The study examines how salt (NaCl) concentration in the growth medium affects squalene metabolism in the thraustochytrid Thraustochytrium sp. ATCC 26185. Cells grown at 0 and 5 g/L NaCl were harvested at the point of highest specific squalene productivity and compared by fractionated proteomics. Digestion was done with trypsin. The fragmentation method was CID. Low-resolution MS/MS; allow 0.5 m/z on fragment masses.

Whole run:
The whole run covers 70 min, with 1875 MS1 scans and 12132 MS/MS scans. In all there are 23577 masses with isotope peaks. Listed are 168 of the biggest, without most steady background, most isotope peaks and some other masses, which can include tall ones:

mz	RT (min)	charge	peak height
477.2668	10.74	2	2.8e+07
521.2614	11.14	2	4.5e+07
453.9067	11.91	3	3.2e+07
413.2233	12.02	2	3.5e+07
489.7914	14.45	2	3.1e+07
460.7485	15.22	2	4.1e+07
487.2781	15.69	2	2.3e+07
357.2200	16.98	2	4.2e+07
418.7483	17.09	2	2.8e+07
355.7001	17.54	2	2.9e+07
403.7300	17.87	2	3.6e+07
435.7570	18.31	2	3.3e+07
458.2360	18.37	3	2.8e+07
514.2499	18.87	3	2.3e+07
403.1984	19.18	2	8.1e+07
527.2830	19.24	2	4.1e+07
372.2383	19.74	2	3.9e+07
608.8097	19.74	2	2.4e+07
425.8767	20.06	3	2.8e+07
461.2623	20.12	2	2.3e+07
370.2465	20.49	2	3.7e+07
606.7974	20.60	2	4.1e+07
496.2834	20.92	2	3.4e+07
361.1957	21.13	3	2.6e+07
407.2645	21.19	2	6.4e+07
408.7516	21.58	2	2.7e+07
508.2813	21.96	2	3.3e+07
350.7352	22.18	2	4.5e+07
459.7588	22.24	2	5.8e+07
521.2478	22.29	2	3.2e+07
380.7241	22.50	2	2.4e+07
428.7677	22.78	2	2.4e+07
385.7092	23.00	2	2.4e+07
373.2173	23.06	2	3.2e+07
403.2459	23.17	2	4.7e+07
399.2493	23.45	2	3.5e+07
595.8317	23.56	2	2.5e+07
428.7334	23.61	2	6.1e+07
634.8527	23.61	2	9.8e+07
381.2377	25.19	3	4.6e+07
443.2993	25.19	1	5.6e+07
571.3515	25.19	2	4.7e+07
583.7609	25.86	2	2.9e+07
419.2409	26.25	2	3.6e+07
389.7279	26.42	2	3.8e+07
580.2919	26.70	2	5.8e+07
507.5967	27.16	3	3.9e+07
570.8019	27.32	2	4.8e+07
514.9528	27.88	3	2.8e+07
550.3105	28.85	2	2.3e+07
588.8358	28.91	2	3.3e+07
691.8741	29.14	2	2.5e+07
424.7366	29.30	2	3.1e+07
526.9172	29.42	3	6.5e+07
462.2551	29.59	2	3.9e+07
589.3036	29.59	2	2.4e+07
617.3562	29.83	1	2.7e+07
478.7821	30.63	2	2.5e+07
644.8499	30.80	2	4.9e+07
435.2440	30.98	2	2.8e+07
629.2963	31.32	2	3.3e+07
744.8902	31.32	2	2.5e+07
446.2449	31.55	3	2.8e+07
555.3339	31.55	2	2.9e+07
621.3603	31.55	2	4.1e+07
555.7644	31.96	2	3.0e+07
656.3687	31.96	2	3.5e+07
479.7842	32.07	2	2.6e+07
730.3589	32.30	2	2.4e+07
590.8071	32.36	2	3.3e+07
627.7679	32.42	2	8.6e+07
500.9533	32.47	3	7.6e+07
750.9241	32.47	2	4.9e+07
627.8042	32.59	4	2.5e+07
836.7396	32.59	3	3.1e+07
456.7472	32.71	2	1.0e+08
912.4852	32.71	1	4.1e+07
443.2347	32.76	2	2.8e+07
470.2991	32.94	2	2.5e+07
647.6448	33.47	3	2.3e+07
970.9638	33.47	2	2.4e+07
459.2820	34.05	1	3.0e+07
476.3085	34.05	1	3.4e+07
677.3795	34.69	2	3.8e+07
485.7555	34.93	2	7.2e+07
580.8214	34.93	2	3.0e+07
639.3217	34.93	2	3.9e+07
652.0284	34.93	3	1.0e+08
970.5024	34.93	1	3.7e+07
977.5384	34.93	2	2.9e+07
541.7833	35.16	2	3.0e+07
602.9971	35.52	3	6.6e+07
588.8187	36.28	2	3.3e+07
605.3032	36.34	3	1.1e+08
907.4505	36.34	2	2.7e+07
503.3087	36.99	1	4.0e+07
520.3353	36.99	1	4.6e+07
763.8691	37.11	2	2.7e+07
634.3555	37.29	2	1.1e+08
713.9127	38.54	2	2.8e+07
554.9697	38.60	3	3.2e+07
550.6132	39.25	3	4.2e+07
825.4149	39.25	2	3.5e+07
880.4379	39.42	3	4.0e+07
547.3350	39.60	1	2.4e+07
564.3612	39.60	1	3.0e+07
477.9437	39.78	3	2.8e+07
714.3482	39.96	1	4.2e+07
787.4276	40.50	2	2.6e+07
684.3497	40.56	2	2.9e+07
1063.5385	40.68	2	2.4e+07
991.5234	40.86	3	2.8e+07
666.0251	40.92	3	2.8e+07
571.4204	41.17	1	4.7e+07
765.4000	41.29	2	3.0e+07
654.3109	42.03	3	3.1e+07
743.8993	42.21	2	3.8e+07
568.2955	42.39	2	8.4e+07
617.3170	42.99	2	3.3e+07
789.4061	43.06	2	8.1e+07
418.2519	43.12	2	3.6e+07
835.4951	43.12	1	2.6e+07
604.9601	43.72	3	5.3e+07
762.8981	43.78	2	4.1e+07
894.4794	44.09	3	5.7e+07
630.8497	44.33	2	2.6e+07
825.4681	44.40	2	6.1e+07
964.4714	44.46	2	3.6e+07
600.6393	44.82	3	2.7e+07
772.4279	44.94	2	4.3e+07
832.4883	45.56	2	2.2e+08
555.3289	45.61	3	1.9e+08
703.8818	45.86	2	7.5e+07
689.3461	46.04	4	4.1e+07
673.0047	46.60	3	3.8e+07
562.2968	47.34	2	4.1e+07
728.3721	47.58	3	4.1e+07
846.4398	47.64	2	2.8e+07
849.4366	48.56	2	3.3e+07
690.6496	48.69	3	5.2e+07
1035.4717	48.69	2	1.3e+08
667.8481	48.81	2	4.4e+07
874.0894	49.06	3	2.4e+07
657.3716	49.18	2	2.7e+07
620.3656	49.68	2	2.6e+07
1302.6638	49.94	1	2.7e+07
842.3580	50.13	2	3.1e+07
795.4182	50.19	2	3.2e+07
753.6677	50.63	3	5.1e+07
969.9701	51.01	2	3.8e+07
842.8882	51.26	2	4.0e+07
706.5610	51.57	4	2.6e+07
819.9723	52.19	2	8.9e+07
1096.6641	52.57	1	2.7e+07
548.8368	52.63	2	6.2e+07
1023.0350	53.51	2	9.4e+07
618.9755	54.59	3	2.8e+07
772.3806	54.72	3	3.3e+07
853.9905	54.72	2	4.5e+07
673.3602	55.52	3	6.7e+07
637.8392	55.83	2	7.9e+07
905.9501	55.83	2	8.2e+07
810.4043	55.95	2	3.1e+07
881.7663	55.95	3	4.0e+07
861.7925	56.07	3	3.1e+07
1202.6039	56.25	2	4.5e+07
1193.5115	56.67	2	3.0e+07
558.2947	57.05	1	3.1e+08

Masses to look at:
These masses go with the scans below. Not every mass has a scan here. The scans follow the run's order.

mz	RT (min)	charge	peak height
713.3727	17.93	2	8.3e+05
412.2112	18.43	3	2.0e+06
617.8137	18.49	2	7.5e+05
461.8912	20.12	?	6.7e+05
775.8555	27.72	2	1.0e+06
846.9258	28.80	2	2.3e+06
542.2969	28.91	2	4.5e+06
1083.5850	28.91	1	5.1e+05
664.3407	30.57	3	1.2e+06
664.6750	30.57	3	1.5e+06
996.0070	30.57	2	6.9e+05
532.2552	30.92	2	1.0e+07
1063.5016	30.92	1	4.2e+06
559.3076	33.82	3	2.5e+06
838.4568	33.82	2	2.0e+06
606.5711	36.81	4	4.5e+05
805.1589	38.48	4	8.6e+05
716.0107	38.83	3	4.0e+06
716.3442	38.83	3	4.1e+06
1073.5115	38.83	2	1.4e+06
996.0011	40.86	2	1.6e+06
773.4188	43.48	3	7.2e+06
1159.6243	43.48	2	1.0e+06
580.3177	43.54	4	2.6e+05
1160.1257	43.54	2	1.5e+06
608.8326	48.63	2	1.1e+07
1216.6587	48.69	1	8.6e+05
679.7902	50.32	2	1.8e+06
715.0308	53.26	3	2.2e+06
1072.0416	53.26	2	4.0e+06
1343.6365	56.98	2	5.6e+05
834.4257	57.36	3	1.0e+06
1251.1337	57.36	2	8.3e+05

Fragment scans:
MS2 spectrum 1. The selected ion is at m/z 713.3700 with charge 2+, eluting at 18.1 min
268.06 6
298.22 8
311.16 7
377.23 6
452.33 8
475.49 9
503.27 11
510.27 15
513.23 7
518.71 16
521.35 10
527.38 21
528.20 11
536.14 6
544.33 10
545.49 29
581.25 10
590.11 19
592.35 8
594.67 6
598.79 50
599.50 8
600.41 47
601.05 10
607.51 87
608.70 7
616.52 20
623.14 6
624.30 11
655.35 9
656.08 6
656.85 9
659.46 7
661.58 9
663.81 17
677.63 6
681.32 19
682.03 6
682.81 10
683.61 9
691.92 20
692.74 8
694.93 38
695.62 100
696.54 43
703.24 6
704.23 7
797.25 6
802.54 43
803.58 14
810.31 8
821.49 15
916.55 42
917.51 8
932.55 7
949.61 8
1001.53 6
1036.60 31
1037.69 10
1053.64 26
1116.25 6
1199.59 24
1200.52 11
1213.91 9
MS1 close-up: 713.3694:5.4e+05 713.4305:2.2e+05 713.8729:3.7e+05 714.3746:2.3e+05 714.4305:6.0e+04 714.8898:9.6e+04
Putative peptide: VIC[+57.0215]HNGEINTLR
Certainty: very high, 99%
Lower-ranked matches: nothing close
Ions assigned: {"y10²⁺": 607.51, "y7": 802.54, "y8": 916.55, "y9-NH3": 1036.60, "y9": 1053.64, "y9²⁺": 527.38, "y5": 616.52, "b6": 681.32, "y11²⁺": 663.81, "b4": 510.27, "y7 M+1": 803.58, "b5": 624.30, "y4": 503.27, "y9-NH3 M+1": 1037.69, "b7": 810.31, "y5-NH3": 599.50, "y8 M+1": 917.51}

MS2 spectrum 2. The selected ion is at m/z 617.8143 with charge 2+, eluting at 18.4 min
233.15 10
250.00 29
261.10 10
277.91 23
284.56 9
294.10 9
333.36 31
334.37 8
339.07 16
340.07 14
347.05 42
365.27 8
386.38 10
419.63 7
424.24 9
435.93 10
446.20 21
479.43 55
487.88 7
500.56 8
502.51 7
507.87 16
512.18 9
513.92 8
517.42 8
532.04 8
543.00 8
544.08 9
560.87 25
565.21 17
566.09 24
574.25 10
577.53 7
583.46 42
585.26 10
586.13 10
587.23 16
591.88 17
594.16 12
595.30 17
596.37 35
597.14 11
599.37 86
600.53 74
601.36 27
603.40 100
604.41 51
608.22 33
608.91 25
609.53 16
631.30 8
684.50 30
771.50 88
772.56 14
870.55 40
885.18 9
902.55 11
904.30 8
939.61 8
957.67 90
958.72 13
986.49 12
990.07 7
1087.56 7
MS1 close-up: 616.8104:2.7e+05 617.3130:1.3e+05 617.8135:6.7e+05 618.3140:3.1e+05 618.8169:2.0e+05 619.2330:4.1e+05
Putative peptide: NYSVSTHLSAR
Certainty: very high, 99%
Lower-ranked matches: nothing close
Ions assigned: {"y9": 957.67, "y7": 771.50, "y9²⁺": 479.43, "y5": 583.46, "y8": 870.55, "y3": 333.36, "y6": 684.50, "precursor-H2O²⁺": 608.91, "y10²⁺": 560.87, "y7 M+1": 772.56, "y9 M+1": 958.72, "b8": 902.55, "y7²⁺ or b7-H2O²⁺": 386.38, "b2-NH3": 261.10, "y8²⁺": 435.93, "y9-H2O": 939.61, "b3": 365.27}

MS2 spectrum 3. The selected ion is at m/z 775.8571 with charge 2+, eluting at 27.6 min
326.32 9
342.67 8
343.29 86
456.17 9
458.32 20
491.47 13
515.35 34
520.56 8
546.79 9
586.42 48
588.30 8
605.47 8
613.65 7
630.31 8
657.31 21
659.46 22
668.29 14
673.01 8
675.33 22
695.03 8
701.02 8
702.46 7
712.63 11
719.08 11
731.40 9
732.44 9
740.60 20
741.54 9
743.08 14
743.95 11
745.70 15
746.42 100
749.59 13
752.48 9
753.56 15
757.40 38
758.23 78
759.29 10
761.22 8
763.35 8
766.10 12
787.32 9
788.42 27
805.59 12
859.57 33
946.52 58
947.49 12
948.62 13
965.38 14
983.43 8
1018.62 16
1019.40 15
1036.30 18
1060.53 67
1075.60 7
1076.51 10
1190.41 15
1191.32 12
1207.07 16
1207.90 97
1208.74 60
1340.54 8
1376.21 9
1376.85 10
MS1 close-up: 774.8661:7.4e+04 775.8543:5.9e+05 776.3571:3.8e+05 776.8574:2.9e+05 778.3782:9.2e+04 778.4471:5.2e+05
Putative peptide: GSAQFNSLC[+57.0215]AGDPAR
Certainty: very high, 99%
Lower-ranked matches: nothing close
Ions assigned: {"y7": 746.42, "y3": 343.29, "y10": 1060.53, "y9": 946.52, "y6": 586.42, "y5": 515.35, "y8": 859.57, "b8-NH3": 788.42, "b7-NH3": 675.33, "y4": 458.32, "y12²⁺": 668.29, "b9": 965.38, "b8": 805.59, "b11-NH3": 1076.51, "b4-H2O or y3-NH3": 326.32, "b6-NH3": 588.30, "b6": 605.47, "y13-H2O²⁺": 695.03, "b11-H2O": 1075.60}

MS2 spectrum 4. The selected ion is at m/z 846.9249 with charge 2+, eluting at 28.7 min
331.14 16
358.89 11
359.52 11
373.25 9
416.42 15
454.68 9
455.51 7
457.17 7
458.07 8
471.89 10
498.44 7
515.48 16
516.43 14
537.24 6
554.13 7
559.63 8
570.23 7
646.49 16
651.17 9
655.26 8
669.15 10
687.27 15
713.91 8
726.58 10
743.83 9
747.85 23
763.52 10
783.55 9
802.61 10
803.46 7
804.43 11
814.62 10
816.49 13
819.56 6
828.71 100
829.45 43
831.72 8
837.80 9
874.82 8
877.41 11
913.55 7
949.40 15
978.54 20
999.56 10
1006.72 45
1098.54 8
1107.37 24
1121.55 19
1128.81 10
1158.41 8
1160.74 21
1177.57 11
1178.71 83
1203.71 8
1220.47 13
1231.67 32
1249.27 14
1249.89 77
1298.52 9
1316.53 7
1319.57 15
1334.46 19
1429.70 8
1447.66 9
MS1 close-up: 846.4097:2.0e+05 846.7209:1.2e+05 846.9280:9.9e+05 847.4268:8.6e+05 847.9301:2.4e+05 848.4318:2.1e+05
Putative peptide: TNDIAGDGTTTSTVLAR
Certainty: very high, 99%
Lower-ranked matches: nothing close
Ions assigned: {"y12": 1178.71, "y13": 1249.89, "y10": 1006.72, "y11": 1121.55, "b14": 1334.46, "b5": 515.48, "y6": 646.49, "b3": 331.14, "b7": 687.27, "y9": 949.40, "b7-H2O": 669.15, "precursor-H2O²⁺": 837.80, "b15": 1447.66, "b15-H2O": 1429.70, "b6-H2O": 554.13, "b14-H2O": 1316.53, "b5-NH3": 498.44}

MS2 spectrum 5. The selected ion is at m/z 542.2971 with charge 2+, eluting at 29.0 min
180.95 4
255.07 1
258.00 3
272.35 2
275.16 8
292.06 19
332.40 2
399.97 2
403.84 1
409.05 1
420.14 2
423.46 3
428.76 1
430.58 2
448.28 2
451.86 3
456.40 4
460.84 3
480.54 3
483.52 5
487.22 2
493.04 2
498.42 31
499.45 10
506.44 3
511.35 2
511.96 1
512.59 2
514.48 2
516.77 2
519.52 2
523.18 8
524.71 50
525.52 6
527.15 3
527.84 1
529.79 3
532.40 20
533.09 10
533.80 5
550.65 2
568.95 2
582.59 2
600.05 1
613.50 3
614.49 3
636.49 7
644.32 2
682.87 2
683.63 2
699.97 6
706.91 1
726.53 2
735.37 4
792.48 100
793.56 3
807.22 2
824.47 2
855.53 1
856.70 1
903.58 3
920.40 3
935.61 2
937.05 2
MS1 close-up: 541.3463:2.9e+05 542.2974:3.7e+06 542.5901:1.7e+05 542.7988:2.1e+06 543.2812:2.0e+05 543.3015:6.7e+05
Putative peptide: YQGVNVYIK
Certainty: very high, 99%
Lower-ranked matches: nothing close
Ions assigned: {"y7": 792.48, "b2": 292.06, "precursor-H2O²⁺": 533.09, "b2-NH3": 275.16, "y5": 636.49, "y6": 735.37, "y8²⁺": 460.84, "y8-NH3": 903.58, "y7 M+1": 793.56, "y3": 423.46, "b6-NH3": 644.32}

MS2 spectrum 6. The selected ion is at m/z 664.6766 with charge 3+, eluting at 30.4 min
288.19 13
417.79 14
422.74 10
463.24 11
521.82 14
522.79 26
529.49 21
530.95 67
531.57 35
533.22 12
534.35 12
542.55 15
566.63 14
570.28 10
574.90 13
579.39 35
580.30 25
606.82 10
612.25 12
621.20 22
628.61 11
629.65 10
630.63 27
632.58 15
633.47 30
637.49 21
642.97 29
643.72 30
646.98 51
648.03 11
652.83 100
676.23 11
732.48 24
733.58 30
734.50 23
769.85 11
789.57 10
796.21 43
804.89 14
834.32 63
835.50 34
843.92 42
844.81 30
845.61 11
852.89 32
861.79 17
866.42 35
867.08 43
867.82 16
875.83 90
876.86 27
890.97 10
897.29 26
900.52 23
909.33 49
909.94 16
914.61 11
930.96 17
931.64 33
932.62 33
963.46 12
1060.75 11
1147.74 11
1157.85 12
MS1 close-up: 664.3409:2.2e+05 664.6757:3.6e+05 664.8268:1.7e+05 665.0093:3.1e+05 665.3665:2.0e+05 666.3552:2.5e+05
Putative peptide: IQSRPFDSPETGM[+15.9949]QIIR as its M+1 isotope
Certainty: high, 90%
Lower-ranked matches: IQ[+0.9840]SRPFDSPETGM[+15.9949]QIIR (very low, 10%)
Ions assigned (first sequence): {"y15²⁺": 875.83, "y9²⁺": 530.95, "y7": 834.32, "b16²⁺": 909.33, "b14²⁺": 796.21, "b10²⁺": 579.39, "y7 M+1": 835.50, "b8": 931.64, "b15²⁺": 852.89, "y6": 733.58, "y4": 529.49, "y2": 288.19, "b10": 1157.85, "y8": 963.46, "y9": 1060.75, "y10": 1147.74}

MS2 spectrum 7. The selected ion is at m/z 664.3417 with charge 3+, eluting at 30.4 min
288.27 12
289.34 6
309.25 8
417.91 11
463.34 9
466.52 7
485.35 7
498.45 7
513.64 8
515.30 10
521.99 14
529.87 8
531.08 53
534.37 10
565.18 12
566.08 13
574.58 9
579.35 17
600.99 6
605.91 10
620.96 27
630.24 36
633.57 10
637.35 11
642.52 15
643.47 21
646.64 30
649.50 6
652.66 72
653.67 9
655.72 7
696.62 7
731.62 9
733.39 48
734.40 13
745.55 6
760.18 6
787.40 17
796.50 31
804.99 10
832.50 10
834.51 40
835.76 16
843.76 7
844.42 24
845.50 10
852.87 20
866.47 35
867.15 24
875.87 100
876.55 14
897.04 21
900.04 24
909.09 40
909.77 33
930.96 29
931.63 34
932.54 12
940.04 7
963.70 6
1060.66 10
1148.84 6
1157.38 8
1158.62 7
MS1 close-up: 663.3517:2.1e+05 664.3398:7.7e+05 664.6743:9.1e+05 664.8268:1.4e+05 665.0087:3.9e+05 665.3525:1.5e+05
Putative peptide: IQSRPFDSPETGM[+15.9949]QIIR
Certainty: very high, 99%
Lower-ranked matches: nothing close
Ions assigned: {"y15²⁺": 875.87, "y9²⁺": 531.08, "y6": 733.39, "y7": 834.51, "b16²⁺": 909.09, "b11²⁺": 630.24, "b8": 931.63, "b11-H2O²⁺ or y16-H2O³⁺": 620.96, "b7": 844.42, "b16-H2O²⁺": 900.04, "b15²⁺": 852.87, "b10²⁺": 579.35, "y9-H2O²⁺": 521.99, "y6 M+1": 734.40, "y2": 288.27, "b8 M+1": 932.54, "y7²⁺": 417.91, "y9": 1060.66, "b7 M+1": 845.50, "y10²⁺": 574.58, "b10": 1157.38, "b4": 485.35, "b8²⁺": 466.52, "y8": 963.70, "b12-H2O²⁺": 649.50}

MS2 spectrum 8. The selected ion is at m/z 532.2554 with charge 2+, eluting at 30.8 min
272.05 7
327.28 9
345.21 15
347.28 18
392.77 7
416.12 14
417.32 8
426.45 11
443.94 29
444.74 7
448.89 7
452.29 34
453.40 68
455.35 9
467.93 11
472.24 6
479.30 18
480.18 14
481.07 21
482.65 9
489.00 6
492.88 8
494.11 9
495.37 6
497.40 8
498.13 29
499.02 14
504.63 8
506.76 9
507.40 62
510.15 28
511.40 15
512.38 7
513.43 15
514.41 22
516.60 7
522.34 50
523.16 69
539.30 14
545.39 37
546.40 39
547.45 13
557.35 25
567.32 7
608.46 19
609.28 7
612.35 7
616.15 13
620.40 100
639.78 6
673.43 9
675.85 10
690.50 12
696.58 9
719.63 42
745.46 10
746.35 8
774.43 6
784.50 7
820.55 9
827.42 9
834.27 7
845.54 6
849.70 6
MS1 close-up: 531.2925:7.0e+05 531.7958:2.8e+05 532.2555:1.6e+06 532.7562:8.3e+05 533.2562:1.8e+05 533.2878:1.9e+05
Putative peptide: ASWVLC[+57.0215]DGR
Certainty: very high, 99%
Lower-ranked matches: nothing close
Ions assigned: {"y5": 620.40, "precursor-H2O²⁺": 523.16, "y7²⁺": 453.40, "y4": 507.40, "y6": 719.63, "b5": 557.35, "y3": 347.28, "b3": 345.21, "b5-H2O": 539.30, "b3-H2O": 327.28}

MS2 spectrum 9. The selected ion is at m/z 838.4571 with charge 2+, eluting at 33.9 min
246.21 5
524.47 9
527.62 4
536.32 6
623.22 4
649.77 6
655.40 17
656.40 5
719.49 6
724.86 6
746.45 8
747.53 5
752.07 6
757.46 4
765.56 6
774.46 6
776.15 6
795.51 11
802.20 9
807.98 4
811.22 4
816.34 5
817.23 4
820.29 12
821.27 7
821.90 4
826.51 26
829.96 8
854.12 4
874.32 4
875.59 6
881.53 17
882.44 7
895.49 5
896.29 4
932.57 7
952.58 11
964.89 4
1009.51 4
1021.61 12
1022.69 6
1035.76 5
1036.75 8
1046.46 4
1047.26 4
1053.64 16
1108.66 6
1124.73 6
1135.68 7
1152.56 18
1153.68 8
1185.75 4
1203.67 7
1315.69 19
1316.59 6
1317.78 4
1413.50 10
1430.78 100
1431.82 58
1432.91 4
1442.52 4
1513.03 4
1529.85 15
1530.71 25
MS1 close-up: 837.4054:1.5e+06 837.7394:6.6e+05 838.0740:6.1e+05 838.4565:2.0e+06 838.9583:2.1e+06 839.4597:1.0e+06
Putative peptide: NLASLRPEATVYDVK
Certainty: very high, 99%
Lower-ranked matches: nothing close
Ions assigned: {"b13": 1430.78, "b13 M+1": 1431.82, "b12": 1315.69, "b11": 1152.56, "b8": 881.53, "b6": 655.40, "b10": 1053.64, "b14": 1529.85, "y9": 1021.61, "b9": 952.58, "y7": 795.51, "y4": 524.47, "b11 M+1": 1153.68, "b11-NH3": 1135.68, "b8 M+1": 882.44, "y9 M+1": 1022.69, "b12 M+1": 1316.59, "y13²⁺": 724.86, "a11": 1124.73, "y2": 246.21, "b6 M+1": 656.40}

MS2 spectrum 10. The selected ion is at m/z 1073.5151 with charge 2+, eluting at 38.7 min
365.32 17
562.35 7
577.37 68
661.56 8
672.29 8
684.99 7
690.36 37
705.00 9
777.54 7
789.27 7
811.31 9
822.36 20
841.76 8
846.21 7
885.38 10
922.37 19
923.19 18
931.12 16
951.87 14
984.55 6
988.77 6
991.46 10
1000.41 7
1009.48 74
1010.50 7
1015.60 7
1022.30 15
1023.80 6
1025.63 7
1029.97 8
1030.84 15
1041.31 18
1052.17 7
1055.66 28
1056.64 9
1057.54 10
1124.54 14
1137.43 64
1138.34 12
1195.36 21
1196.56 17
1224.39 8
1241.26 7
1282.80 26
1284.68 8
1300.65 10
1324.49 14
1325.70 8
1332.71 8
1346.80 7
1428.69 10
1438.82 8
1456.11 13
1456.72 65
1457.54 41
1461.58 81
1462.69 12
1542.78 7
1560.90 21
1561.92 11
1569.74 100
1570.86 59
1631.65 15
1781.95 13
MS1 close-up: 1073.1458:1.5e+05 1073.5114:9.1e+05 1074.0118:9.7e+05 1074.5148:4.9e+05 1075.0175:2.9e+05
Putative peptide: LGDQTAVHEADYGVLPDMSK
Certainty: very high, 99%
Lower-ranked matches: nothing close
Ions assigned: {"b15": 1569.74, "y13": 1461.58, "y9": 1009.48, "y5": 577.37, "b14": 1456.72, "b11": 1137.43, "b15 M+1": 1570.86, "b14 M+1": 1457.54, "y6": 690.36, "y14": 1560.90, "y11": 1195.36, "b8": 822.36, "y3": 365.32, "y17²⁺": 931.12, "y15": 1631.65, "b10": 1022.30, "y10": 1124.54, "y12": 1324.49, "b17": 1781.95, "b11 M+1": 1138.34, "y13 M+1": 1462.69, "y14 M+1": 1561.92, "y9-H2O or b19-H2O²⁺": 991.46, "a14": 1428.69, "b12": 1300.65, "y6-H2O": 672.29, "b14-H2O": 1438.82, "y9 M+1": 1010.50, "y7": 789.27, "b19²⁺": 1000.41, "y14-H2O": 1542.78, "y8": 846.21, "y18²⁺": 988.77}

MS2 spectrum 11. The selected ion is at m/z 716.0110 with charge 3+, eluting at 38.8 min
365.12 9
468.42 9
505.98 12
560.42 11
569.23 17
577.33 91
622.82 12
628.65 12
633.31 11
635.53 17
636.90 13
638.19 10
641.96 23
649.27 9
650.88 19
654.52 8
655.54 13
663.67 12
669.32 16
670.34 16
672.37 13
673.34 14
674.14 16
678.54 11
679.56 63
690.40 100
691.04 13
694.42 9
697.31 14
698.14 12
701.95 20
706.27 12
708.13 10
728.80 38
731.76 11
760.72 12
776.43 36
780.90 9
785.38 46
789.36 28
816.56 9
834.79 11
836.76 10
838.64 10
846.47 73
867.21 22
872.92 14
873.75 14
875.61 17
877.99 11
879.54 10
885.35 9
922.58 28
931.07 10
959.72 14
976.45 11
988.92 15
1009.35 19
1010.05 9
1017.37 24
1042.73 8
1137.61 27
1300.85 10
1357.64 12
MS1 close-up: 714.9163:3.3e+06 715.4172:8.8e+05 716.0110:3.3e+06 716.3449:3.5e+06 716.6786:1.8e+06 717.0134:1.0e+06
The same neutral mass as scan 10, at another charge and at about the same time. The peaks in common include that scan's b11, y3, y5, y6, y7, y8 and y17²⁺.
Putative peptide: LGDQTAVHEADYGVLPDMSK
Certainty: very high, 99%
Lower-ranked matches: nothing close
Ions assigned: {"y6": 690.40, "y5": 577.33, "y8": 846.47, "b13²⁺": 679.56, "b15²⁺": 785.38, "b14²⁺": 728.80, "b15-H2O²⁺": 776.43, "y7": 789.36, "b11": 1137.61, "b12-H2O²⁺": 641.96, "y16²⁺": 867.21, "b12²⁺": 650.88, "b11²⁺ or b6-NH3": 569.23, "b13-H2O²⁺": 670.34, "y6-NH3": 673.34, "y6-H2O": 672.37, "b13": 1357.64, "y17²⁺": 931.07, "y15²⁺": 816.56, "y3": 365.12, "y14²⁺": 780.90}

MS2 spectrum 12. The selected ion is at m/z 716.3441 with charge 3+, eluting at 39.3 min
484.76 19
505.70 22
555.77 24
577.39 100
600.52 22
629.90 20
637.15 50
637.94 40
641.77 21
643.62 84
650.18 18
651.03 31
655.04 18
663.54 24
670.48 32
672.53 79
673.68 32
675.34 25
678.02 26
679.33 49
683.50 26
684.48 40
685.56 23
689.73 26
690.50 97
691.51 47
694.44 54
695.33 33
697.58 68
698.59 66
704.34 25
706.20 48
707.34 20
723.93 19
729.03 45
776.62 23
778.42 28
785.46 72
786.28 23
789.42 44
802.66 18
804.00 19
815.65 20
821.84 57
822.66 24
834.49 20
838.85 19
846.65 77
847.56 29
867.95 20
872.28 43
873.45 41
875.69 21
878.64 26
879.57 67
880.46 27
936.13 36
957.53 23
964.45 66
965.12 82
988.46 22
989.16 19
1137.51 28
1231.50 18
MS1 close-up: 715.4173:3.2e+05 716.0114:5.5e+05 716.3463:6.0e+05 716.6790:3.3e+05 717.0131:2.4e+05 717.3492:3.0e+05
Putative peptide: LGDQTAVHEADYGVLPDMSK as its M+1 isotope
Certainty: high, 90%
Lower-ranked matches: nothing close
Ions assigned: {"y5": 577.39, "y6": 690.50, "y8": 846.65, "b15²⁺": 785.46, "b13²⁺": 679.33, "y6 M+1": 691.51, "b14²⁺": 729.03, "y7": 789.42, "b12²⁺": 651.03, "y8 M+1": 847.56, "b11": 1137.51, "b15-H2O²⁺": 776.62, "y18²⁺": 988.46}

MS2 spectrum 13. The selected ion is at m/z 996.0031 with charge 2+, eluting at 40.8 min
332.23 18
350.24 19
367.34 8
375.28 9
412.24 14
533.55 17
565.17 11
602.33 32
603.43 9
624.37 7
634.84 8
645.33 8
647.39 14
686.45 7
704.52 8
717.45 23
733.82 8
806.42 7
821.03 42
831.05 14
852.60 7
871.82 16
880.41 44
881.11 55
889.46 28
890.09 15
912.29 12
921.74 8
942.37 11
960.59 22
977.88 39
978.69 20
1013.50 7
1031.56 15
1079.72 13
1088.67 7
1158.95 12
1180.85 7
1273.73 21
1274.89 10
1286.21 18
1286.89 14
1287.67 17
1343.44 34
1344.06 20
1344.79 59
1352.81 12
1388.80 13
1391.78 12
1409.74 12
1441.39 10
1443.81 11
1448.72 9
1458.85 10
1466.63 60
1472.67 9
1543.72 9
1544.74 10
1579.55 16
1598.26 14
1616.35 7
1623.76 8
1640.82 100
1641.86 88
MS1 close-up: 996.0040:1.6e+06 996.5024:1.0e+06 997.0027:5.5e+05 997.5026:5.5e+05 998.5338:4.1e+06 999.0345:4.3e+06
Putative peptide: NVVVIGGGDTGTDC[+57.0215]IGTSLR
Certainty: very high, 98%
Lower-ranked matches: nothing close
Ions assigned: {"y15": 1466.63, "y18-H2O²⁺": 880.41, "y18²⁺": 889.46, "y16": 1579.55, "b4": 412.24, "y17-H2O²⁺": 831.05, "y10": 1079.72, "b10": 912.29, "y13": 1352.81, "y14": 1409.74, "b6-NH3": 565.17, "b15": 1458.85, "y15-H2O": 1448.72, "y3": 375.28, "y15²⁺": 733.82, "y7": 806.42}

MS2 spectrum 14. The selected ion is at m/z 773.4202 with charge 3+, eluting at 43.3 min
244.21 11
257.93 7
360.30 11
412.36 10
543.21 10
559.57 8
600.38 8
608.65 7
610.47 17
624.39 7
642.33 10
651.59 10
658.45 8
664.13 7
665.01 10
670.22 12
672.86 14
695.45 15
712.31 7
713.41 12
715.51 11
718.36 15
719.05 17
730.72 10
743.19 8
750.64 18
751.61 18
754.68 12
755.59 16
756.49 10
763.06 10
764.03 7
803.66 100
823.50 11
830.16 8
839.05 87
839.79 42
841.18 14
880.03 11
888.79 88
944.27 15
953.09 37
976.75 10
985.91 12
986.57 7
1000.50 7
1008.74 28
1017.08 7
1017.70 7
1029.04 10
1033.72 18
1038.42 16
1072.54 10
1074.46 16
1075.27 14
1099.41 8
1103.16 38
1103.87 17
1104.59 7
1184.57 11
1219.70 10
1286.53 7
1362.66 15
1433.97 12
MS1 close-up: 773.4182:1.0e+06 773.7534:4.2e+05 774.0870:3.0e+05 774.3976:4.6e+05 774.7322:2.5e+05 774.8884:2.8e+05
Putative peptide: IGDQEVAGLTDGEPLPNRLVPK
Certainty: very high, 99%
Lower-ranked matches: nothing close
Ions assigned: {"y15²⁺": 803.66, "y17²⁺": 888.79, "y16²⁺": 839.05, "y21²⁺": 1103.16, "y18²⁺": 953.09, "y9": 1033.72, "y11²⁺": 610.47, "y20²⁺": 1074.46, "b20²⁺": 1038.42, "b7-H2O": 695.45, "y18-H2O²⁺": 944.27, "y13²⁺": 718.36, "b7": 713.41, "y2": 244.21, "y7": 823.50, "b20-H2O²⁺": 1029.04, "b5": 543.21, "b6": 642.33, "y11": 1219.70, "y7²⁺": 412.36, "b11": 1099.41, "y16-H2O²⁺": 830.16, "y19²⁺": 1017.08, "b6-H2O": 624.39}

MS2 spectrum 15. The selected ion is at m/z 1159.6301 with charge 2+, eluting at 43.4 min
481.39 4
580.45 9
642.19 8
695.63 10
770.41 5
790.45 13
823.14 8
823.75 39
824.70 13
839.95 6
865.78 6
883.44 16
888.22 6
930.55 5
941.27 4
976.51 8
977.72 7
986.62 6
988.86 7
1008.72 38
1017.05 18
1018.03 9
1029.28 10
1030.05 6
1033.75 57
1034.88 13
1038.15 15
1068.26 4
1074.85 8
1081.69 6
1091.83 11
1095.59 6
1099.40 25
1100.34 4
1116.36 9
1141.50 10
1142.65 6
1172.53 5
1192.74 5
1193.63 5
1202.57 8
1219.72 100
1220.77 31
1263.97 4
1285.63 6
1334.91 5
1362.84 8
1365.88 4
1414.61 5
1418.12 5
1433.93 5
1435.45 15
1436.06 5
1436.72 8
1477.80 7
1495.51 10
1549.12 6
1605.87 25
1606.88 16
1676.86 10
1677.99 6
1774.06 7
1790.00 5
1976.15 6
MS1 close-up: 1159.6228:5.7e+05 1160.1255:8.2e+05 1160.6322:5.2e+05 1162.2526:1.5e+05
Same neutral mass as scan 14, in a different charge state and at about the same time. The peaks in common include scan 14's b6, b11, b20²⁺, y7, y9, y11, y19²⁺ and y20²⁺.
Putative peptide: IGDQEVAGLTDGEPLPNRLVPK
Certainty: very high, 99%
Lower-ranked matches: nothing close
Ions assigned: {"y11": 1219.72, "y9": 1033.75, "y7": 823.75, "y11 M+1": 1220.77, "y15": 1605.87, "b11": 1099.40, "y19²⁺": 1017.05, "b9": 883.44, "y15 M+1": 1606.88, "b20²⁺": 1038.15, "y7 M+1": 824.70, "y9 M+1": 1034.88, "b15": 1495.51, "y16": 1676.86, "y20²⁺": 1074.85, "y11-NH3": 1202.57, "b6": 642.19, "b15-H2O": 1477.80, "b13": 1285.63, "b11-H2O": 1081.69, "y16 M+1": 1677.99, "b19": 1976.15, "y12": 1334.91, "b8": 770.41, "b11 M+1": 1100.34}

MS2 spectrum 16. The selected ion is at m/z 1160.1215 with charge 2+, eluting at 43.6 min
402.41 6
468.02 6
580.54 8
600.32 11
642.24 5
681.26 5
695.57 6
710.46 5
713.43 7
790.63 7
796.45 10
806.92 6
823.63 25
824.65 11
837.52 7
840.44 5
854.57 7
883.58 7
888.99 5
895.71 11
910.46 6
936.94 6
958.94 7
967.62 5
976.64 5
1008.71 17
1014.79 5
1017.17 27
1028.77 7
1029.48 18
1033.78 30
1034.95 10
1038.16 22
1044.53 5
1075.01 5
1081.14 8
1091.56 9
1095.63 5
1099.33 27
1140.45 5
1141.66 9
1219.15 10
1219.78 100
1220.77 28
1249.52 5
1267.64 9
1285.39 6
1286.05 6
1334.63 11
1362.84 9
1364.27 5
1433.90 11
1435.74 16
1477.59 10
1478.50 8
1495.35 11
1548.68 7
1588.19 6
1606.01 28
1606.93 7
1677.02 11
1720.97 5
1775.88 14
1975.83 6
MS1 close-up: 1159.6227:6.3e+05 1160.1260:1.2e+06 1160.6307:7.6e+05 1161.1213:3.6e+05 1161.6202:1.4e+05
Putative peptide: IGDQEVAGLTDGEPLPNRLVPK as its M+1 isotope
Certainty: very high, 99%
Lower-ranked matches: nothing close
Ions assigned: {"y11": 1219.78, "y9": 1033.78, "y15": 1606.01, "y11 M+1": 1220.77, "y19²⁺": 1017.17, "b11": 1099.33, "y7": 823.63, "b20²⁺": 1038.16, "y13": 1435.74, "y17": 1775.88, "y12": 1334.63, "y7 M+1": 824.65, "y16": 1677.02, "y9 M+1": 1034.95, "b15-H2O": 1477.59, "b13-H2O": 1267.64, "b15-H2O M+1": 1478.50, "b9": 883.58, "b7": 713.43, "y15 M+1": 1606.93, "b19": 1975.83, "b10-NH3": 967.62, "b6": 642.24}

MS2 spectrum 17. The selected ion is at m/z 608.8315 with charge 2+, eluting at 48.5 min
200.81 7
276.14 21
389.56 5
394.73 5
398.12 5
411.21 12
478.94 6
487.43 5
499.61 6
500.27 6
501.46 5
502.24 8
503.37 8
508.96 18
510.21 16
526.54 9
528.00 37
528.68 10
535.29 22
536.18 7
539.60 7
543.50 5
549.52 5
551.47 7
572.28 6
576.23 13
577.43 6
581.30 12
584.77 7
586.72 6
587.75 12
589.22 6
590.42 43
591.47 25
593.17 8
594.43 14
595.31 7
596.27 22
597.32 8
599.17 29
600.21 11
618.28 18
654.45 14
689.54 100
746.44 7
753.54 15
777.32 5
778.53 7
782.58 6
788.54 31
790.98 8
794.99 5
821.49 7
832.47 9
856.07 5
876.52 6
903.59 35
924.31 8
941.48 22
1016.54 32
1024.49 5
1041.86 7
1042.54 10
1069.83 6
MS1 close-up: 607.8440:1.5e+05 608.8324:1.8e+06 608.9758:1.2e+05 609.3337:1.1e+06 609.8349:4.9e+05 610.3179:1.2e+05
Putative peptide: SLLDVADNLTR
Certainty: very high, 99%
Lower-ranked matches: nothing close
Ions assigned: {"y6": 689.54, "b5": 528.00, "y8": 903.59, "y9": 1016.54, "y7": 788.54, "b6": 599.17, "b9": 941.48, "y2": 276.14, "y9²⁺": 508.96, "y5": 618.28, "b5-H2O": 510.21, "b6-H2O": 581.30, "b4-H2O": 411.21, "b6 M+1": 600.21, "b10": 1042.54, "y4": 503.37, "b10-H2O": 1024.49, "y7²⁺": 394.73}

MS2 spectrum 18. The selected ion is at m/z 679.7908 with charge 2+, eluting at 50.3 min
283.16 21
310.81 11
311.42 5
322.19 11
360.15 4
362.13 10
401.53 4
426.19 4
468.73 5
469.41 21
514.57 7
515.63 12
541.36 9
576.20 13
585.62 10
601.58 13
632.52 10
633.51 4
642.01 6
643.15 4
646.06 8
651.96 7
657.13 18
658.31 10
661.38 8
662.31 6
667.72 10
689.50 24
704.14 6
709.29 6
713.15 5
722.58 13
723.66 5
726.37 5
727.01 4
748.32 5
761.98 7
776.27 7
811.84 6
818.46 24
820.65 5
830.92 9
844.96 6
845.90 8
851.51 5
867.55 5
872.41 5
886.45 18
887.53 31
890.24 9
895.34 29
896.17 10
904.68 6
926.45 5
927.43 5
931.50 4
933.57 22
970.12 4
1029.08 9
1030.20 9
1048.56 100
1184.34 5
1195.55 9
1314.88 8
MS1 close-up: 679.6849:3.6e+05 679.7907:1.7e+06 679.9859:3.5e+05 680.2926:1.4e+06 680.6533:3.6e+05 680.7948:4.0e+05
Putative peptide: YFDDEGYFFR
Certainty: very high, 99%
Lower-ranked matches: nothing close
Ions assigned: {"y8": 1048.56, "y5": 689.50, "y6": 818.46, "y7": 933.57, "y3": 469.41, "a2": 283.16, "y2": 322.19, "y4": 632.52, "b7": 890.24, "b4": 541.36, "y9": 1195.55, "b6-H2O": 709.29, "b7-H2O": 872.41, "b2": 311.42, "y4 M+1": 633.51, "b3": 426.19}

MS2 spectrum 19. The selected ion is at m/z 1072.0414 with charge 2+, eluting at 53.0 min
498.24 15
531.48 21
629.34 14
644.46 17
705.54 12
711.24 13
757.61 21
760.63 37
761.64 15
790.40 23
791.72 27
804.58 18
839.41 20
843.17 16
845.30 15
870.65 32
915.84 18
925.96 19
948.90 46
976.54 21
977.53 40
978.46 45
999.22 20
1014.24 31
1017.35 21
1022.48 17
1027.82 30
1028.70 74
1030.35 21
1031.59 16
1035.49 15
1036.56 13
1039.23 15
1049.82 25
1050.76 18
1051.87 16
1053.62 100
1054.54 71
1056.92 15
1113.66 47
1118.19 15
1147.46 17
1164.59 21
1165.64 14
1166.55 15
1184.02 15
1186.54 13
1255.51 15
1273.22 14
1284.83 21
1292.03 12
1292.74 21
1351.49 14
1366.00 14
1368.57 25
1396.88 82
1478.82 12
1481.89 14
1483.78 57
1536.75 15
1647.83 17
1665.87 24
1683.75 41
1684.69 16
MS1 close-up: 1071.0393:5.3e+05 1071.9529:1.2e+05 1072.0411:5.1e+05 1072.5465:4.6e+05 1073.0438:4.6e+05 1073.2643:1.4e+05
Putative peptide: VEQ[+0.9840]AC[+57.0215]ASPADGSVILLENLR
Certainty: high, 95%
Lower-ranked matches: nothing close
Ions assigned: {"y13": 1396.88, "y14": 1483.78, "y10": 1113.66, "y7": 870.65, "b14-H2O": 1368.57, "y6": 757.61, "b10": 1030.35, "y4": 531.48, "y5": 644.46, "y9": 1056.92, "b13-H2O": 1255.51, "b15-H2O": 1481.89}

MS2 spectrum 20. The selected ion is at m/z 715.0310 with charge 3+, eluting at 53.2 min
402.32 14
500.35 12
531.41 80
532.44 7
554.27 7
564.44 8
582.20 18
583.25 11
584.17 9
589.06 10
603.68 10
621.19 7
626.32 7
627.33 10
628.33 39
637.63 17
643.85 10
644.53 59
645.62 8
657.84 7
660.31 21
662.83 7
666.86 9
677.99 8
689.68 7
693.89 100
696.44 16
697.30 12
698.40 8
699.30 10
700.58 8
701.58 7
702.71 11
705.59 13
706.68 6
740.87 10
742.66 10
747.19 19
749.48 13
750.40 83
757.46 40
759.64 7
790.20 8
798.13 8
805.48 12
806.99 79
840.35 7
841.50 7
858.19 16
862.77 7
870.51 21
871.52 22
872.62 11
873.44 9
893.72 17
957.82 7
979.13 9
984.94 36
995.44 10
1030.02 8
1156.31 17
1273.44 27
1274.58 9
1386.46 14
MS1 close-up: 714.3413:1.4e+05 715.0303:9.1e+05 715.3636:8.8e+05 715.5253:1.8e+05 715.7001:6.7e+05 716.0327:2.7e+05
Same neutral mass as scan 19, in a different charge state and at about the same time. Shared peaks include scan 19's y4, y5, y6 and y7.
Putative peptide: VEQ[+0.9840]AC[+57.0215]ASPADGSVILLENLR
Certainty: high, 90%
Lower-ranked matches: nothing close
Ions assigned: {"b14²⁺": 693.89, "b15²⁺": 750.40, "y4": 531.41, "b16²⁺": 806.99, "y5": 644.53, "y6": 757.46, "b13-H2O²⁺": 628.33, "b19²⁺": 984.94, "b13": 1273.44, "b17²⁺": 871.52, "b6": 660.31, "y7": 870.51, "b7": 747.19, "b13²⁺": 637.63, "y17²⁺": 893.72, "y16²⁺": 858.19, "b14": 1386.46, "y3": 402.32, "y5-NH3": 627.33, "y14²⁺": 742.66, "y13²⁺": 699.30, "b5": 589.06, "b13 M+1": 1274.58, "y5 M+1": 645.62, "b16-H2O²⁺": 798.13, "y4 M+1": 532.44, "y18²⁺": 957.82, "y5-H2O": 626.32}

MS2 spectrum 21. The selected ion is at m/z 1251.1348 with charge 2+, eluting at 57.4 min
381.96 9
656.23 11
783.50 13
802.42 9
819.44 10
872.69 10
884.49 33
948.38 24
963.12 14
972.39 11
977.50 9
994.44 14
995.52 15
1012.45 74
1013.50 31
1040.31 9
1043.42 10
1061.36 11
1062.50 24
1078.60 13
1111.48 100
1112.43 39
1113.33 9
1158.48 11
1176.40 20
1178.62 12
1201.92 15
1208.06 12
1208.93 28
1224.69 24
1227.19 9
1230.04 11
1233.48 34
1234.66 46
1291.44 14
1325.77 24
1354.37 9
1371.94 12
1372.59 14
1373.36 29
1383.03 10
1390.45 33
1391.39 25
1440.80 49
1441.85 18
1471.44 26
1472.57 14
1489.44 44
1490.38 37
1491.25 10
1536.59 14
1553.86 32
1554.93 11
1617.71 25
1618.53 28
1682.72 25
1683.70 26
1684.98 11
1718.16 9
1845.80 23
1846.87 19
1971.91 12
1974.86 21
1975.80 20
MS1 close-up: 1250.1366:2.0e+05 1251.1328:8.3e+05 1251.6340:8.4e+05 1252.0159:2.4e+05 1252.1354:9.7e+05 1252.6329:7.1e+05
Putative peptide: VGGDVVEYELDTLVQTC[+57.0215]SILYK
Certainty: very high, 99%
Lower-ranked matches: nothing close
Ions assigned: {"y9": 1111.48, "y8": 1012.45, "y12": 1440.80, "b14": 1489.44, "y9 M+1": 1112.43, "b14 M+1": 1490.38, "y7": 884.49, "b13": 1390.45, "y13": 1553.86, "y8 M+1": 1013.50, "b15 M+1": 1618.53, "y14 M+1": 1683.70, "b15": 1617.71, "y14": 1682.72, "b13 M+1": 1391.39, "y11": 1325.77, "y10": 1224.69, "b9": 948.38, "y15": 1845.80, "y16": 1974.86, "y16 M+1": 1975.80, "b11": 1176.40, "y15 M+1": 1846.87, "y12 M+1": 1441.85, "y8-NH3": 995.52, "y21²⁺": 1201.92, "b13-H2O": 1372.59, "y8-H2O": 994.44, "y6": 783.50, "y13 M+1": 1554.93, "b10": 1061.36, "b11-H2O": 1158.48, "b7": 656.23, "b10-H2O": 1043.42, "b8": 819.44}

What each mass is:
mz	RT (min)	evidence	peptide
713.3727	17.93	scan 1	VIC[+57.0215]HNGEINTLR
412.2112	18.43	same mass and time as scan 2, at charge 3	NYSVSTHLSAR
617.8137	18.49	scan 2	NYSVSTHLSAR
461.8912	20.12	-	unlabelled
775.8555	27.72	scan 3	GSAQFNSLC[+57.0215]AGDPAR
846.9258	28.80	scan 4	TNDIAGDGTTTSTVLAR
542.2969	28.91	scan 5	YQGVNVYIK
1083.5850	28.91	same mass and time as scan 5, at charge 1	YQGVNVYIK
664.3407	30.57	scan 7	IQSRPFDSPETGM[+15.9949]QIIR
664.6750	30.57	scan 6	IQSRPFDSPETGM[+15.9949]QIIR as its M+1 isotope
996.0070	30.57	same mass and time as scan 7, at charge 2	IQSRPFDSPETGM[+15.9949]QIIR
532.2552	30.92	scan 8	ASWVLC[+57.0215]DGR
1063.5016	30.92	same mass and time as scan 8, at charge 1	ASWVLC[+57.0215]DGR
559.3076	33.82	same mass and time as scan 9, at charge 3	NLASLRPEATVYDVK
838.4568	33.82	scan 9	NLASLRPEATVYDVK
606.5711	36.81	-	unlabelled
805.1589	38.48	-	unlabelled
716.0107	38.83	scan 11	LGDQTAVHEADYGVLPDMSK
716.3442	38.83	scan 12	LGDQTAVHEADYGVLPDMSK as its M+1 isotope
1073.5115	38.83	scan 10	LGDQTAVHEADYGVLPDMSK
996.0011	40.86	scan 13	NVVVIGGGDTGTDC[+57.0215]IGTSLR
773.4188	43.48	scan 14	IGDQEVAGLTDGEPLPNRLVPK
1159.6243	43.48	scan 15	IGDQEVAGLTDGEPLPNRLVPK
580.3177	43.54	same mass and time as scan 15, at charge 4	IGDQEVAGLTDGEPLPNRLVPK
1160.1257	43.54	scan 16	IGDQEVAGLTDGEPLPNRLVPK as its M+1 isotope
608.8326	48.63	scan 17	SLLDVADNLTR
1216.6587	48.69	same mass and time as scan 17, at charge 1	SLLDVADNLTR
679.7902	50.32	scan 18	YFDDEGYFFR
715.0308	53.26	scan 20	VEQ[+0.9840]AC[+57.0215]ASPADGSVILLENLR
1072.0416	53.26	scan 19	VEQ[+0.9840]AC[+57.0215]ASPADGSVILLENLR
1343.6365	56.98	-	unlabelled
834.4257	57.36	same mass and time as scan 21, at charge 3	VGGDVVEYELDTLVQTC[+57.0215]SILYK
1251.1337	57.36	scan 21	VGGDVVEYELDTLVQTC[+57.0215]SILYK